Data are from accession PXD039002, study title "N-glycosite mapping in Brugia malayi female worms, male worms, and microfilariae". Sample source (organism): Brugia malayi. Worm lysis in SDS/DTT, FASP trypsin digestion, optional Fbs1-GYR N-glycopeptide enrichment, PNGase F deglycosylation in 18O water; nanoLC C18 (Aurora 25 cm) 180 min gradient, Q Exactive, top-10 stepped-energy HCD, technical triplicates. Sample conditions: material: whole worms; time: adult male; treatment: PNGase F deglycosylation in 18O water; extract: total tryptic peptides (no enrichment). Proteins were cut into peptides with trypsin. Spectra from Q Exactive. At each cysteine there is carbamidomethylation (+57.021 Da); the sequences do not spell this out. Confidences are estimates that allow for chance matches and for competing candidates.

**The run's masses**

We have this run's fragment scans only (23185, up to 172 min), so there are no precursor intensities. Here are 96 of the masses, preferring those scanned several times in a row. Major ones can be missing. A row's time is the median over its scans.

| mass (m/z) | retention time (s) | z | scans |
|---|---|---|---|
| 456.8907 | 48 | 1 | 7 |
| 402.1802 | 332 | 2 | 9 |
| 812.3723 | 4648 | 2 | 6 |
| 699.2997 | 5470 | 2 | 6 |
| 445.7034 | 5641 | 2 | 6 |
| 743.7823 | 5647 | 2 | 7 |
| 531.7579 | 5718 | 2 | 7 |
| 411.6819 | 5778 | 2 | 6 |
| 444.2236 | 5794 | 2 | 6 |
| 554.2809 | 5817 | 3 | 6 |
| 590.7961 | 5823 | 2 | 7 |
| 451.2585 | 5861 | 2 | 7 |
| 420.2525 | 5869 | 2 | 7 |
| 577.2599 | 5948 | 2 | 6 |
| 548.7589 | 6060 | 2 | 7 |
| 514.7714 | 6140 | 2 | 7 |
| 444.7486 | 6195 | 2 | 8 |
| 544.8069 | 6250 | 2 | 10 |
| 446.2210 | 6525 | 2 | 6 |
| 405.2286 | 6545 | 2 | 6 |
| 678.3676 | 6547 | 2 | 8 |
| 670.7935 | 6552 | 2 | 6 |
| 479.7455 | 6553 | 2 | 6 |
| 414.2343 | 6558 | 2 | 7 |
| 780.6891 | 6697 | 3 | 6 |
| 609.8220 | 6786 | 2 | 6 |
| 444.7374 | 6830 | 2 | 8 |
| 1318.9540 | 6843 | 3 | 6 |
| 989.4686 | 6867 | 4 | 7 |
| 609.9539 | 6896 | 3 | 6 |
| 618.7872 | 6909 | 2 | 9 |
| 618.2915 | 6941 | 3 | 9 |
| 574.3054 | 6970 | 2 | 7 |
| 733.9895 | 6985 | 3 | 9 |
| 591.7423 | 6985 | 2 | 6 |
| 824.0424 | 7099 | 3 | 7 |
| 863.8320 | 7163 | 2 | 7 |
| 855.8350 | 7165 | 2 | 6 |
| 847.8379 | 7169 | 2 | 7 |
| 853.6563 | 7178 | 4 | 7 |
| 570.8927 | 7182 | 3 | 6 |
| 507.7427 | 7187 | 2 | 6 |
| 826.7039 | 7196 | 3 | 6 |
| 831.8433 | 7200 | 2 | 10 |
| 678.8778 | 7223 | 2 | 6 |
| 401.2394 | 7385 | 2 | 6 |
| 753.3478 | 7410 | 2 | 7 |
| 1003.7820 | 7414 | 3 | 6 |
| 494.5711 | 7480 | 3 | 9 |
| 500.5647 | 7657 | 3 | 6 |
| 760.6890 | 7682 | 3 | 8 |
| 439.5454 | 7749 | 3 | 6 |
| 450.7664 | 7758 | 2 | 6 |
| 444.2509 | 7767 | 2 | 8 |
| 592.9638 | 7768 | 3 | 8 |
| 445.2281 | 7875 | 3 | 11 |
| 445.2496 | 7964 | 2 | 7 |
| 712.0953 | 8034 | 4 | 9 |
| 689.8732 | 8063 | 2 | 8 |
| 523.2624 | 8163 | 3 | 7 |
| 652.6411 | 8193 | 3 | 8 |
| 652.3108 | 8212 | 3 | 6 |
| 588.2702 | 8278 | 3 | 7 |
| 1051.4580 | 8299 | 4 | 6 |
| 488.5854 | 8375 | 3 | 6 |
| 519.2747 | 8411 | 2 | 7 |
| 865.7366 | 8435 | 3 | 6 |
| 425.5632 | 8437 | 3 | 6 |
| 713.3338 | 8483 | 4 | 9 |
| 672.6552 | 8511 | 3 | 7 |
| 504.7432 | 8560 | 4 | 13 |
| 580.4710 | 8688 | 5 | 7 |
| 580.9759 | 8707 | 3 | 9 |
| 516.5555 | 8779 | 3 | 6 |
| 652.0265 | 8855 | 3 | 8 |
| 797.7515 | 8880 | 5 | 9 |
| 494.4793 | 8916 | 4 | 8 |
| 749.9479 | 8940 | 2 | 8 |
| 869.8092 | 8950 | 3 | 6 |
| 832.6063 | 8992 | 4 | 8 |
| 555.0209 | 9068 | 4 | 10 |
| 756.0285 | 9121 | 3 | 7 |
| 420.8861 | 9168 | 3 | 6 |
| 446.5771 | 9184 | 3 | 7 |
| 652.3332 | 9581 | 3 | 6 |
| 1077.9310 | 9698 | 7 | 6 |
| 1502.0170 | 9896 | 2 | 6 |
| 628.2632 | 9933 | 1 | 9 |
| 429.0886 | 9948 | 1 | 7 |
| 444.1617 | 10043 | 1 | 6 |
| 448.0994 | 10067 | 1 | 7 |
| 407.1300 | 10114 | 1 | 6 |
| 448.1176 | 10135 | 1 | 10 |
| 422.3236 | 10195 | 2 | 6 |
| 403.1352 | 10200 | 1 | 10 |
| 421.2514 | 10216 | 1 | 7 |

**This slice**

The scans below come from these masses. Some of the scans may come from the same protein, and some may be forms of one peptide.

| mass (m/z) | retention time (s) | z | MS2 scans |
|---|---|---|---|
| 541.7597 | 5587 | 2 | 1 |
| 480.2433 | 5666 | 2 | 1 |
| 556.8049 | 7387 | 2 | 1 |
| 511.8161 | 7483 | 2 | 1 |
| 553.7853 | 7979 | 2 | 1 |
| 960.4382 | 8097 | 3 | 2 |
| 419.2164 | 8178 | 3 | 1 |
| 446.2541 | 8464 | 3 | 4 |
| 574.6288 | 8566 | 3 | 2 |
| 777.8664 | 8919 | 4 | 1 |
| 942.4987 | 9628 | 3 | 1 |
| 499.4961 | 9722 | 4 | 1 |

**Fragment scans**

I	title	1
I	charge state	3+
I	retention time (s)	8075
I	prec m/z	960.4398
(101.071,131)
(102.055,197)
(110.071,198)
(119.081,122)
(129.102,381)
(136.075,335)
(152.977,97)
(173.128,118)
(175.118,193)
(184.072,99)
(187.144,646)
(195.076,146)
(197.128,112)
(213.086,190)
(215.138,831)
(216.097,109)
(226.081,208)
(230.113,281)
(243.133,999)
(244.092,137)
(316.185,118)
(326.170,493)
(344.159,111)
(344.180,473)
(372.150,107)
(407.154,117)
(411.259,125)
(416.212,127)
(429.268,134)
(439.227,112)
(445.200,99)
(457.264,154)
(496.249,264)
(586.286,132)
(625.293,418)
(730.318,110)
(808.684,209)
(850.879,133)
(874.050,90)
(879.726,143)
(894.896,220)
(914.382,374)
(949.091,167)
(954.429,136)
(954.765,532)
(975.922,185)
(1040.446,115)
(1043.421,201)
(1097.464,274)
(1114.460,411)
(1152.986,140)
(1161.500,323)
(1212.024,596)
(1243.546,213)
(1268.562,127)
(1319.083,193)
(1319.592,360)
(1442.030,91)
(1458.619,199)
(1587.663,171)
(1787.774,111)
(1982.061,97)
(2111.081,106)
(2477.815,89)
Putative peptide: LETITQNEYSLETDKAESSDEGTYR (99%)
Peaks accounted for: b_2 at 243.13; a_2 at 215.14; y_21(2+) at 1212.02; parent-NH3(3+) at 954.77; b_3-H2O at 326.17; b_3 at 344.18; y_5 at 625.29; y_10 at 1114.46; y_8 at 914.38; y_23(2+) iso1 at 1319.59; Imm-Y at 136.08; y_20(2+) at 1161.50; int(TQ) at 230.11; y_19(2+) at 1097.46; y_4 at 496.25; int(NE-H2O) at 226.08; y_9 at 1043.42; y_13 at 1458.62; Imm-E at 102.06; y_23(2+) at 1319.08; y_1 at 175.12; y_17(2+) at 975.92; y_14 at 1587.66; b_4 at 457.26; y_23(3+) at 879.73; y_20-NH3(2+) at 1152.99; int(NE) at 244.09; parent-H2O(3+) at 954.43; a_4 at 429.27; y_15(2+) at 850.88; Imm-Q at 101.07; int(TDKA) at 416.21; y_22(2+) at 1268.56; a_3 at 316.19; int(NEY) at 407.15; y_18(2+) at 1040.45; y_3 at 439.23; y_16 at 1787.77; int(NE-CO) at 216.10; int(QNE) at 372.15

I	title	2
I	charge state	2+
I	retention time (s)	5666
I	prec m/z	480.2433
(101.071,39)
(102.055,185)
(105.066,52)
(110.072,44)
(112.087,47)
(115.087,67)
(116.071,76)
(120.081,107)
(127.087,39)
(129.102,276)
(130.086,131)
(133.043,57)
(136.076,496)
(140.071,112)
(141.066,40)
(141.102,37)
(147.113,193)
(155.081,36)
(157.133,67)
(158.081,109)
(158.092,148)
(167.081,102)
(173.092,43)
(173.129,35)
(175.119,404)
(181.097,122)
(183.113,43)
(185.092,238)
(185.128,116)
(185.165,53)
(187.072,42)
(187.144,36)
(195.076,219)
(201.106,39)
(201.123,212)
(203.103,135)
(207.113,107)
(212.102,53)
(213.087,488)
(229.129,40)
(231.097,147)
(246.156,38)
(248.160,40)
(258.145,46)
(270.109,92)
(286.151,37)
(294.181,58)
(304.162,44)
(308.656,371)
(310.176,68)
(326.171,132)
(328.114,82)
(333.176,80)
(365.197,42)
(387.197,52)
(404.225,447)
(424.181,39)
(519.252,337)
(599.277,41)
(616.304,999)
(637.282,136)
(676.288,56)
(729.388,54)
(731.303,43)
Putative peptide: ETLPDGTAR (99%)
Peaks accounted for: y_6 at 616.30; b_2-H2O at 213.09; y_4 at 404.23; y_1 at 175.12; y_6(2+) at 308.66; y_5 at 519.25; a_1 at 102.06; y_1-NH3 at 158.09; b_2 at 231.10; a_2 at 203.10; b_3-H2O at 326.17; int(PDG) at 270.11; y_7 at 729.39; y_4-NH3 at 387.20; Imm-R-NH3 at 112.09; int(TA) at 173.09; y_7(2+) at 365.20; y_6-NH3 at 599.28; y_2-NH3 at 229.13; y_2 at 246.16; int(TA-H2O) at 155.08

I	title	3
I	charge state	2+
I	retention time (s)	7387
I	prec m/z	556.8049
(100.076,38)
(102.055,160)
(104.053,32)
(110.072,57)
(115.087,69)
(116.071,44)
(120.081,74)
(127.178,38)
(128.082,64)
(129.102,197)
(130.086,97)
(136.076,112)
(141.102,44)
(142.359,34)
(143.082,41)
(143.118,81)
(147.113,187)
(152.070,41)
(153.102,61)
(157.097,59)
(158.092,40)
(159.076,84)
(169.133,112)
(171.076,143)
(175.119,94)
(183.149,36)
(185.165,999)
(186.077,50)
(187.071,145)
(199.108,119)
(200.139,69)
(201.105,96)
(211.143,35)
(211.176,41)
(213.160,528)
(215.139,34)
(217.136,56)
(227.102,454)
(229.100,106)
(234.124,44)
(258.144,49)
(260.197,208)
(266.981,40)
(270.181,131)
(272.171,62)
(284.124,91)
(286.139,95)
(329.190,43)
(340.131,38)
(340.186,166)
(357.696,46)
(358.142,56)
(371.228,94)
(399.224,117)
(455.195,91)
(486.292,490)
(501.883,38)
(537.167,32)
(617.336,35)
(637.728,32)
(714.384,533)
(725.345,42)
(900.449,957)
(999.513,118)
Putative peptide: IVGEPMPEIK (99%)
Peaks accounted for: a_2 at 185.17; y_8 at 900.45; y_6 at 714.38; b_2 at 213.16; y_4 at 486.29; int(EP) at 227.10; y_2 at 260.20; y_1-H2O at 129.10; y_1 at 147.11; int(PEI) at 340.19; Imm-E at 102.06; int(GE) at 187.07; b_3 at 270.18; int(EP-CO) at 199.11; y_9 at 999.51; b_4 at 399.22; int(PM) at 229.10; y_1-NH3 at 130.09; int(PM-CO) at 201.11; int(VGE) at 286.14; y_3-H2O at 371.23; int(GEP) at 284.12; int(EPMP) at 455.20; int(GE-CO) at 159.08; int(VG) at 157.10; int(EPM) at 358.14; y_6(2+) at 357.70; int(EPM-H2O) at 340.13; y_5 at 617.34; Imm-M at 104.05

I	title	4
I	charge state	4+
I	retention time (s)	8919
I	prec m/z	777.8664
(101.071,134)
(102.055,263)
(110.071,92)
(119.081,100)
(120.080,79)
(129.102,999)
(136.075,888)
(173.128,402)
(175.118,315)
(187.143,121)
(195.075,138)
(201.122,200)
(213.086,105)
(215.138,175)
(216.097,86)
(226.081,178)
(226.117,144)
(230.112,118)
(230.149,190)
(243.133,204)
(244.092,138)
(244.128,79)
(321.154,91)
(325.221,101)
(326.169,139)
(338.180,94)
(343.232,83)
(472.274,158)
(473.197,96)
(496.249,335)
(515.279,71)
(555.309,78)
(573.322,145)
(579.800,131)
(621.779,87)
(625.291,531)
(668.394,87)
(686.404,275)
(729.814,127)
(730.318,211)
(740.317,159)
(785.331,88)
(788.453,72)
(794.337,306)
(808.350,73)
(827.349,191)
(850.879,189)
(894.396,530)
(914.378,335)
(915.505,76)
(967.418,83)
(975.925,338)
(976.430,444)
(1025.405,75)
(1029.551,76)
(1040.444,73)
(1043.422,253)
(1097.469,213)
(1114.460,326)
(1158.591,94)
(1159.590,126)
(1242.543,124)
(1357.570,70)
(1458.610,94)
Compared with scan 1, the neutral mass is about 229.14 Da heavier. Shared peaks include scan 1's y_5, y_8, y_9, y_10, y_15(2+), y_17(2+), y_18(2+) and y_19(2+). Moved by the same mass: that scan's b_2 to 472.27 (b_4 here), b_3 to 573.32 (b_5 here), b_4 to 686.40 (b_6 here).
Putative peptide: TKLETITQNEYSLETDKAESSDEGTYR (99%)
Peaks accounted for: Imm-Y at 136.08; y_5 at 625.29; y_16(2+) at 894.40; y_17(2+) iso1 at 976.43; int(SL-CO) at 173.13; y_17(2+) at 975.93; y_4 at 496.25; y_8 at 914.38; y_10 at 1114.46; y_1 at 175.12; y_14(2+) at 794.34; b_6 at 686.40; Imm-E at 102.06; y_9 at 1043.42; y_19(2+) at 1097.47; y_13(2+) iso1 at 730.32; int(LE) at 243.13; int(SL) at 201.12; y_7 at 827.35; b_2 at 230.15; y_15(2+) at 850.88; int(NE-H2O) at 226.08; int(TI) at 215.14; y_6 at 740.32; b_4 at 472.27; b_5 at 573.32; int(NE) at 244.09; Imm-Q at 101.07; b_10(2+) at 579.80; y_13(2+) at 729.81; b_10 iso1 at 1159.59; y_11 at 1242.54; int(TI-CO) at 187.14; int(TQ) at 230.11; b_3-H2O at 325.22; int(TQNE) at 473.20; b_10 at 1158.59; y_2 at 338.18; y_2-NH3 at 321.15; y_14-H2O(2+) at 785.33; y_11(2+) at 621.78; b_6-H2O at 668.39; int(NE-CO) at 216.10; b_3 at 343.23; y_17-NH3(2+) at 967.42; int(DK) at 244.13; b_5-H2O at 555.31; b_8 at 915.51; b_9 at 1029.55; y_9-H2O at 1025.41; y_18(2+) at 1040.44; y_21(3+) at 808.35; b_9(2+) at 515.28; y_12 at 1357.57

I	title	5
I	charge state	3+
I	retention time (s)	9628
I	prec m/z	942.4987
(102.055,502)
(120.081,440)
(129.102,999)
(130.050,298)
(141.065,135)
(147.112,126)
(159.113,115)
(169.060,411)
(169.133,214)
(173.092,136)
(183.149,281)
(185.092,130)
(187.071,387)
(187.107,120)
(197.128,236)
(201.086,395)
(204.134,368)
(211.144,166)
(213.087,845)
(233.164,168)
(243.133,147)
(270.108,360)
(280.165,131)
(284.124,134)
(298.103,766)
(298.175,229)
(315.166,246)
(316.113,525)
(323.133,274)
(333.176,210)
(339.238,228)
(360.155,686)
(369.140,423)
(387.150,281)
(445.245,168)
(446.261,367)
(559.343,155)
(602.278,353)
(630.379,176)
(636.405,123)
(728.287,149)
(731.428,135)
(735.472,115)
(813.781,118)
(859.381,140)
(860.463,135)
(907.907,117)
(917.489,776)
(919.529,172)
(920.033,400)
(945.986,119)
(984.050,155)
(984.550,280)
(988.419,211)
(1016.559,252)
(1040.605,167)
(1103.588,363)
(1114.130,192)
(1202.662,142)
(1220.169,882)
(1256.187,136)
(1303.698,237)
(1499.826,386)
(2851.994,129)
Putative peptide: EGEAPDFIEPIKPVTVSVGETAILEGK (99%)
Peaks accounted for: y_1-H2O at 129.10; y_23(2+) at 1220.17; int(PD) at 213.09; y_9 at 917.49; b_3-H2O at 298.10; int(PDF) at 360.16; b_3 at 316.11; a_1 at 102.06; Imm-F at 120.08; b_4-H2O at 369.14; b_2-H2O at 169.06; int(EA) at 201.09; b_2 at 187.07; y_15 at 1499.83; y_2 at 204.13; y_4 at 446.26; y_11 at 1103.59; int(PDFIE) at 602.28; int(PI-CO) at 183.15; b_4 at 387.15; y_19(2+) iso1 at 984.55; y_10 at 1016.56; y_3-H2O at 315.17; y_13 at 1303.70; int(PV) at 197.13; int(PVT) at 298.18; int(PIK) at 339.24; int(PV-CO) at 169.13; b_9 at 988.42; y_3 at 333.18; y_21(2+) at 1114.13; y_6 at 630.38; y_18(2+) at 919.53; y_20(2+) at 1040.61; int(PI) at 211.14; y_5 at 559.34; y_19(2+) at 984.05; b_7-H2O at 728.29; int(IE) at 243.13; y_12 at 1202.66; b_8 at 859.38; int(TA) at 173.09; y_7 at 731.43; y_8 at 860.46; int(APD) at 284.12; int(PVT-H2O) at 280.17; int(PD-CO) at 185.09; y_1 at 147.11; int(PIKPVT) at 636.41; y_2-NH3 at 187.11; b_18-H2O(2+) at 945.99

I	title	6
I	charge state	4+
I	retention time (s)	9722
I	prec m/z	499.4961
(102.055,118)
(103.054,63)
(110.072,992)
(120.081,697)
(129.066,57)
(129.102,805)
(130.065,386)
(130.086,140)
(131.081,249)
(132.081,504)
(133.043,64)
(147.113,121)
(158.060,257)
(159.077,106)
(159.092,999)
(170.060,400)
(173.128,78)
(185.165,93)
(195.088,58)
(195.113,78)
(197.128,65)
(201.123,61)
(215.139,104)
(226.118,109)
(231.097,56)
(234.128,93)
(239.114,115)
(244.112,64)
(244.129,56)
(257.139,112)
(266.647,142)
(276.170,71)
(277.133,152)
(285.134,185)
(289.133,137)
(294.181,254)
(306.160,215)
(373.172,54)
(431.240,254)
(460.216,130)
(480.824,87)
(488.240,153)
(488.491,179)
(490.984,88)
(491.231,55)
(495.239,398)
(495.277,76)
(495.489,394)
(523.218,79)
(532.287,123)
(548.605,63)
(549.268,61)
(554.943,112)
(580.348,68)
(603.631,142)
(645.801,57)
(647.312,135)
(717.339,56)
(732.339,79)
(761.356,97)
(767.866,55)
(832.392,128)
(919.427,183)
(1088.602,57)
Putative peptide: WFKDKEEISANDTHFK (99%)
Peaks accounted for: Imm-W at 159.09; Imm-H at 110.07; y_1-H2O at 129.10; Imm-F at 120.08; parent-NH3(4+) at 495.24; parent-NH3(4+) iso1 at 495.49; y_2 at 294.18; y_3 at 431.24; int(SA-CO) at 131.08; a_2 at 306.16; int(HF) at 285.13; y_8 at 919.43; y_4(2+) at 266.65; y_15(3+) at 603.63; y_1-NH3 at 130.09; y_5 at 647.31; y_8(2+) at 460.22; y_7 at 832.39; y_4 at 532.29; y_1 at 147.11; Imm-E at 102.06; int(TH) at 239.11; int(HF-CO) at 257.14; int(SA) at 159.08; y_6 at 761.36; b_12(2+) at 732.34; int(IS-CO) at 173.13; y_2-H2O at 276.17; int(IS) at 201.12; y_11(2+) at 645.80; int(KD) at 244.13; int(DKE) at 373.17

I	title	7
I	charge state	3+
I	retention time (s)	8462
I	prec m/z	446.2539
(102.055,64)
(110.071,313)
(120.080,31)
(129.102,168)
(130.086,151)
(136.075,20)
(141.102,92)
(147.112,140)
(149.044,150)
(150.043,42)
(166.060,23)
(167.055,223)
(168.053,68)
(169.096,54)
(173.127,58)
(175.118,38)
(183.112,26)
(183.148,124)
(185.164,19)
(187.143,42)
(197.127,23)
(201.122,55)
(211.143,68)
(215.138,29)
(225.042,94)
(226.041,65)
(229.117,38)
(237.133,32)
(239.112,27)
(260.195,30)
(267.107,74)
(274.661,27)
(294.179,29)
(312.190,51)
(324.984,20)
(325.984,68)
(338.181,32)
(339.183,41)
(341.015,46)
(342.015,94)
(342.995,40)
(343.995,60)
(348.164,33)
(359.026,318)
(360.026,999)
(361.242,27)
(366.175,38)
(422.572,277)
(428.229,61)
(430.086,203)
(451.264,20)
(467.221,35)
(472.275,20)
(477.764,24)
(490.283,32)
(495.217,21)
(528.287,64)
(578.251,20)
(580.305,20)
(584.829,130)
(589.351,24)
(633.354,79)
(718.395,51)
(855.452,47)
Putative peptide: APLTVHEVETLK (99%)
Peaks accounted for: Imm-H at 110.07; y_11(3+) at 422.57; y_1-H2O at 129.10; y_1-NH3 at 130.09; y_1 at 147.11; y_10(2+) at 584.83; a_2 at 141.10; y_11(2+) at 633.35; Imm-E at 102.06; y_9(2+) at 528.29; y_7(2+) at 428.23; b_2 at 169.10; int(PLT) at 312.19; y_6 at 718.40; y_7 at 855.45; int(VHE) at 366.18; int(TVHE) at 467.22; int(VHE-H2O) at 348.16; y_4 at 490.28; int(TVH) at 338.18; y_4-NH3(2+) at 237.13; y_2 at 260.20; int(PLT-H2O) at 294.18; y_3 at 361.24; y_8(2+) at 477.76; y_5 at 589.35; int(HEVE) at 495.22; y_4-H2O at 472.28; int(LTVH) at 451.26

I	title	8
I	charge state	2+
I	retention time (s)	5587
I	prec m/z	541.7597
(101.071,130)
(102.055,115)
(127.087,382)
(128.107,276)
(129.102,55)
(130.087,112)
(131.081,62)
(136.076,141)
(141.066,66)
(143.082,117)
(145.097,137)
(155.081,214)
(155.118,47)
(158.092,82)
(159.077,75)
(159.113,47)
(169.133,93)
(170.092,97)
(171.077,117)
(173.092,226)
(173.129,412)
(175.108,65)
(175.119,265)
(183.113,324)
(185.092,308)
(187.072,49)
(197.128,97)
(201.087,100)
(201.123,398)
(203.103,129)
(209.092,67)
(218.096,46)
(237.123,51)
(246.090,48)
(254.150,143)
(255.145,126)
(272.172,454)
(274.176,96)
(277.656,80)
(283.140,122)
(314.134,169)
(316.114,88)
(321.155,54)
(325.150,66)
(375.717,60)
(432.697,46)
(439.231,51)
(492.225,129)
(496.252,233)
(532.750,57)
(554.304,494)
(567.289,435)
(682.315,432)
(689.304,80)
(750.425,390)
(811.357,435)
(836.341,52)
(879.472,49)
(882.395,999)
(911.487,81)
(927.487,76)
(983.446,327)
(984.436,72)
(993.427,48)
Putative peptide: VTAEDAGTYR (99%)
Peaks accounted for: y_8 at 882.40; y_7 at 811.36; y_5 at 567.29; y_6 at 682.32; a_2 at 173.13; b_2 at 201.12; y_9 at 983.45; b_2-H2O at 183.11; y_1 at 175.12; y_4 at 496.25; int(TA) at 173.09; int(TA-H2O) at 155.08; b_3-H2O at 254.15; Imm-Y at 136.08; int(TA-CO) at 145.10; y_9(2+) at 492.23; Imm-E at 102.06; int(AE) at 201.09; int(AED) at 316.11; y_1-NH3 at 158.09; int(GT) at 159.08; int(GT-H2O) at 141.07; int(GT-CO) at 131.08; parent-H2O(2+) at 532.75; y_2-NH3 at 321.16; y_3 at 439.23; int(DA) at 187.07; y_8-H2O(2+) at 432.70

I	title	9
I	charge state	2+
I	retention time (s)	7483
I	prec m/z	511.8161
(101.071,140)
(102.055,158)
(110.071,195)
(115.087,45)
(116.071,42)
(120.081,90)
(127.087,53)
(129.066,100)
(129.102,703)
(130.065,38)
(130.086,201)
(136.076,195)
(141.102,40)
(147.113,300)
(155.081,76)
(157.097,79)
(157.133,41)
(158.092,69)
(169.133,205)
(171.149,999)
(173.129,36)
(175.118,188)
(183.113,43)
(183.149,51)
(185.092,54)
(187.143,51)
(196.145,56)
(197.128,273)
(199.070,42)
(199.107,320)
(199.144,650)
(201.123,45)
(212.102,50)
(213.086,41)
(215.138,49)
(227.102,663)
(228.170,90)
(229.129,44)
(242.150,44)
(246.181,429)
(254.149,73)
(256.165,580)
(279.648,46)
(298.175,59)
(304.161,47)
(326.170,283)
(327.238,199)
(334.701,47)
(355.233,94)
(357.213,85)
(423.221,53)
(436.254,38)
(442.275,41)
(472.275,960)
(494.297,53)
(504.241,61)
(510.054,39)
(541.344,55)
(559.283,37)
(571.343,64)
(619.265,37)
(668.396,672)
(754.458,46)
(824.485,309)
Putative peptide: VVGVPVPEVK (99%)
Peaks accounted for: a_2 at 171.15; y_4 at 472.28; y_1-H2O at 129.10; y_6 at 668.40; int(PE) at 227.10; b_2 at 199.14; b_3 at 256.17; y_2 at 246.18; int(PE-CO) at 199.11; y_8 at 824.49; y_1 at 147.11; int(VPE) at 326.17; int(VP) at 197.13; int(VP-CO) at 169.13; y_1-NH3 at 130.09; a_4 at 327.24; Imm-E at 102.06; b_4 at 355.23; a_3 at 228.17; y_3-H2O at 357.21; int(VG) at 157.10; int(GVP) at 254.15; y_5 at 571.34; int(PVPE) at 423.22; y_6(2+) at 334.70

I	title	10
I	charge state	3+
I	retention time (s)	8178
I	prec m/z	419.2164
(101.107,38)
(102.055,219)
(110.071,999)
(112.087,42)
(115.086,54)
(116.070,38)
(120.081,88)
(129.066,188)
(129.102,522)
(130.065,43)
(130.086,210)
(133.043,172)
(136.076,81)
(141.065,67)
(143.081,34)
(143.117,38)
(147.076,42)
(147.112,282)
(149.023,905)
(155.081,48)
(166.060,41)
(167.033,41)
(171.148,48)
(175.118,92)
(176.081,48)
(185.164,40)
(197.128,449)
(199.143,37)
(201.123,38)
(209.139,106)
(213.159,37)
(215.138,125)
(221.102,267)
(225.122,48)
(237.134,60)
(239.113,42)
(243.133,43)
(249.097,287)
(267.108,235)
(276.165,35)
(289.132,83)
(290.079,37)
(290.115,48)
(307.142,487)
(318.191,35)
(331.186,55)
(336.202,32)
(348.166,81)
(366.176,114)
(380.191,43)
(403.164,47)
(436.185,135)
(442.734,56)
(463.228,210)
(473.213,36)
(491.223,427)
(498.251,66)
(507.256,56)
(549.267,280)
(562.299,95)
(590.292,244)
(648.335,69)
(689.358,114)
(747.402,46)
Putative peptide: ELEHVVLECK (99%)
Peaks accounted for: Imm-H at 110.07; y_1-H2O at 129.10; y_2 at 307.14; b_4-H2O at 491.22; int(EH-H2O) at 249.10; y_1 at 147.11; y_4 at 549.27; b_5-H2O at 590.29; int(EH) at 267.11; a_1 at 102.06; y_1-NH3 at 130.09; Imm-C(cam) at 133.04; y_3 at 436.19; a_2 at 215.14; int(EHV) at 366.18; b_6-H2O at 689.36; int(HV-CO) at 209.14; y_2-H2O at 289.13; int(EHV-H2O) at 348.17; y_5 at 648.34; y_8-H2O(2+) at 498.25; int(HV) at 237.13; y_7(2+) at 442.73; y_8(2+) at 507.26; y_2-NH3 at 290.12; int(VV-CO) at 171.15; b_2-H2O at 225.12; int(LEC) at 403.16; y_6 at 747.40; int(LEH) at 380.19; b_2 at 243.13; int(EH-CO) at 239.11; int(VL-CO) at 185.16; Imm-K at 101.11; int(EC) at 290.08; int(VL) at 213.16; int(VV) at 199.14; int(HVV) at 336.20

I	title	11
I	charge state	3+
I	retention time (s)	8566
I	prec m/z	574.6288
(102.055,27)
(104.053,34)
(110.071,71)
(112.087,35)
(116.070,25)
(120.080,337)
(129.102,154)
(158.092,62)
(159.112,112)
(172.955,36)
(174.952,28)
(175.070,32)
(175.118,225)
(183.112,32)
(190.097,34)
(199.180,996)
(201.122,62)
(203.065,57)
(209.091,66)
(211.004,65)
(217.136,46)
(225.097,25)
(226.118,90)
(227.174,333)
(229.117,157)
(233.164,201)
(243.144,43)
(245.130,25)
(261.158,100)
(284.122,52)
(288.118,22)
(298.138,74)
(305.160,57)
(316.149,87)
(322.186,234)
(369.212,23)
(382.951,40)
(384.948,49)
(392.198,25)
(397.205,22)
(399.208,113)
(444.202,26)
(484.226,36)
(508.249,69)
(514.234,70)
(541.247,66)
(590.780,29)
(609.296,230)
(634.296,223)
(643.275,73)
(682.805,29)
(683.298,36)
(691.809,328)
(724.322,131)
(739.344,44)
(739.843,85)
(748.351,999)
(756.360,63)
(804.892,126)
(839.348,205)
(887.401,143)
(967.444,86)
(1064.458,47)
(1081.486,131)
Putative peptide: LIIDSVNKDDTGEFR (99%)
Peaks accounted for: y_13(2+) at 748.35; a_2 at 199.18; Imm-F at 120.08; b_2 at 227.17; y_12(2+) at 691.81; y_2 at 322.19; y_5 at 609.30; y_1 at 175.12; y_11(2+) at 634.30; y_7 at 839.35; int(ID) at 229.12; y_9 at 1081.49; y_6 at 724.32; y_14(2+) at 804.89; y_3(2+) at 226.12; int(IDS) at 316.15; y_8 at 967.44; y_13-NH3(2+) at 739.84; int(IDS-H2O) at 298.14; y_4 at 508.25; y_9(2+) at 541.25; y_1-NH3 at 158.09; int(ID-CO) at 201.12; int(DS) at 203.07; y_2-NH3 at 305.16; y_9-NH3 at 1064.46; y_13-H2O(2+) at 739.34; int(NK) at 243.14; y_12-NH3(2+) at 683.30; y_8(2+) at 484.23; Imm-R-NH3 at 112.09; int(DS-CO) at 175.07; y_10(2+) at 590.78; y_12-H2O(2+) at 682.81; Imm-E at 102.06; int(TGE) at 288.12

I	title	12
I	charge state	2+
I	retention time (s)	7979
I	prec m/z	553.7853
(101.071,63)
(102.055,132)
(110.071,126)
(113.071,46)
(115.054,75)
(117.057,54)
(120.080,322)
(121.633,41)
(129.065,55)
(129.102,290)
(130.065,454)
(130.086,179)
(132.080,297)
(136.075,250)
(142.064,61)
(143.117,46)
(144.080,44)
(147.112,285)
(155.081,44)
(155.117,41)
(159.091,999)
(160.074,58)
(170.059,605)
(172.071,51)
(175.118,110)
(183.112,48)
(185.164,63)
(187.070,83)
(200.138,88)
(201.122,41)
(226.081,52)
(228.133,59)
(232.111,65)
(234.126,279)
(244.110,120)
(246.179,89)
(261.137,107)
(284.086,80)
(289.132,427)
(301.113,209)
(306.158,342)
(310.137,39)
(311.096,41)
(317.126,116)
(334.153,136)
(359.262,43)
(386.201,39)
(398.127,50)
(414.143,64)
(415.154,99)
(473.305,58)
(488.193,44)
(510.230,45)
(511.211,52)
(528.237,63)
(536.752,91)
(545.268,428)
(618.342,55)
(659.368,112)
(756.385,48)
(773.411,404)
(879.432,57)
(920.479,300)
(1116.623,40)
Putative peptide: WFNGENIVK (99%)
Peaks accounted for: Imm-W at 159.09; parent-NH3(2+) at 545.27; y_7 at 773.41; a_2 at 306.16; Imm-F at 120.08; y_8 at 920.48; y_1-H2O at 129.10; y_1 at 147.11; int(NGE) at 301.11; y_1-NH3 at 130.09; b_2 at 334.15; Imm-E at 102.06; y_6 at 659.37; int(NGEN) at 415.15; y_2 at 246.18; int(NI-CO) at 200.14; int(GE) at 187.07; int(NI) at 228.13; y_4 at 473.31; int(NG) at 172.07; y_7-NH3 at 756.39; b_4-NH3 at 488.19; y_3 at 359.26

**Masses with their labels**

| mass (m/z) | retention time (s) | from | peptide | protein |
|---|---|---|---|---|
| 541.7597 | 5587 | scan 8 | VTAEDAGTYR | Immunoglobulin I-set domain containing protein (A0A4E9FFJ6) |
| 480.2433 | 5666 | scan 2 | ETLPDGTAR | Immunoglobulin I-set domain containing protein (A0A4E9FFJ6) |
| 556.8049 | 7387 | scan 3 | IVGEPMPEIK | Immunoglobulin I-set domain containing protein (A0A4E9FFJ6) |
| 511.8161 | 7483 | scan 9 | VVGVPVPEVK | Immunoglobulin I-set domain containing protein (A0A4E9FFJ6) |
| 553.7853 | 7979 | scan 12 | WFNGENIVK | Immunoglobulin I-set domain containing protein (A0A4E9FFJ6) |
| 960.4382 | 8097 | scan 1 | LETITQNEYSLETDKAESSDEGTYR | Immunoglobulin I-set domain containing protein (A0A4E9FFJ6) |
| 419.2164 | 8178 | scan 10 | ELEHVVLECK | Immunoglobulin I-set domain containing protein (A0A4E9FFJ6) |
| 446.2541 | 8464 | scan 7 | APLTVHEVETLK | Immunoglobulin I-set domain containing protein (A0A4E9FFJ6) |
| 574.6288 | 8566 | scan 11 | LIIDSVNKDDTGEFR | Immunoglobulin I-set domain containing protein (A0A4E9FFJ6) |
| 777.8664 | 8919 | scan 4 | TKLETITQNEYSLETDKAESSDEGTYR | Immunoglobulin I-set domain containing protein (A0A4E9FFJ6) |
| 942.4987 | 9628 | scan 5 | EGEAPDFIEPIKPVTVSVGETAILEGK | Immunoglobulin I-set domain containing protein (A0A4E9FFJ6) |
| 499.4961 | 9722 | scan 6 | WFKDKEEISANDTHFK | Immunoglobulin I-set domain containing protein (A0A4E9FFJ6) |

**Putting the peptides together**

- Scans 1, 2, 3, 4, 5, 6, 7, 8, 9, 10, 11 and 12: 12 peptides of Immunoglobulin I-set domain containing protein (Bm2092, A0A4E9FFJ6). These scans cover residues 3310-3319, 3450-3476, 3487-3495, 3573-3608, 3610-3633, 3688-3697, 3751-3762 and 3806-3832 of its 7570 residues.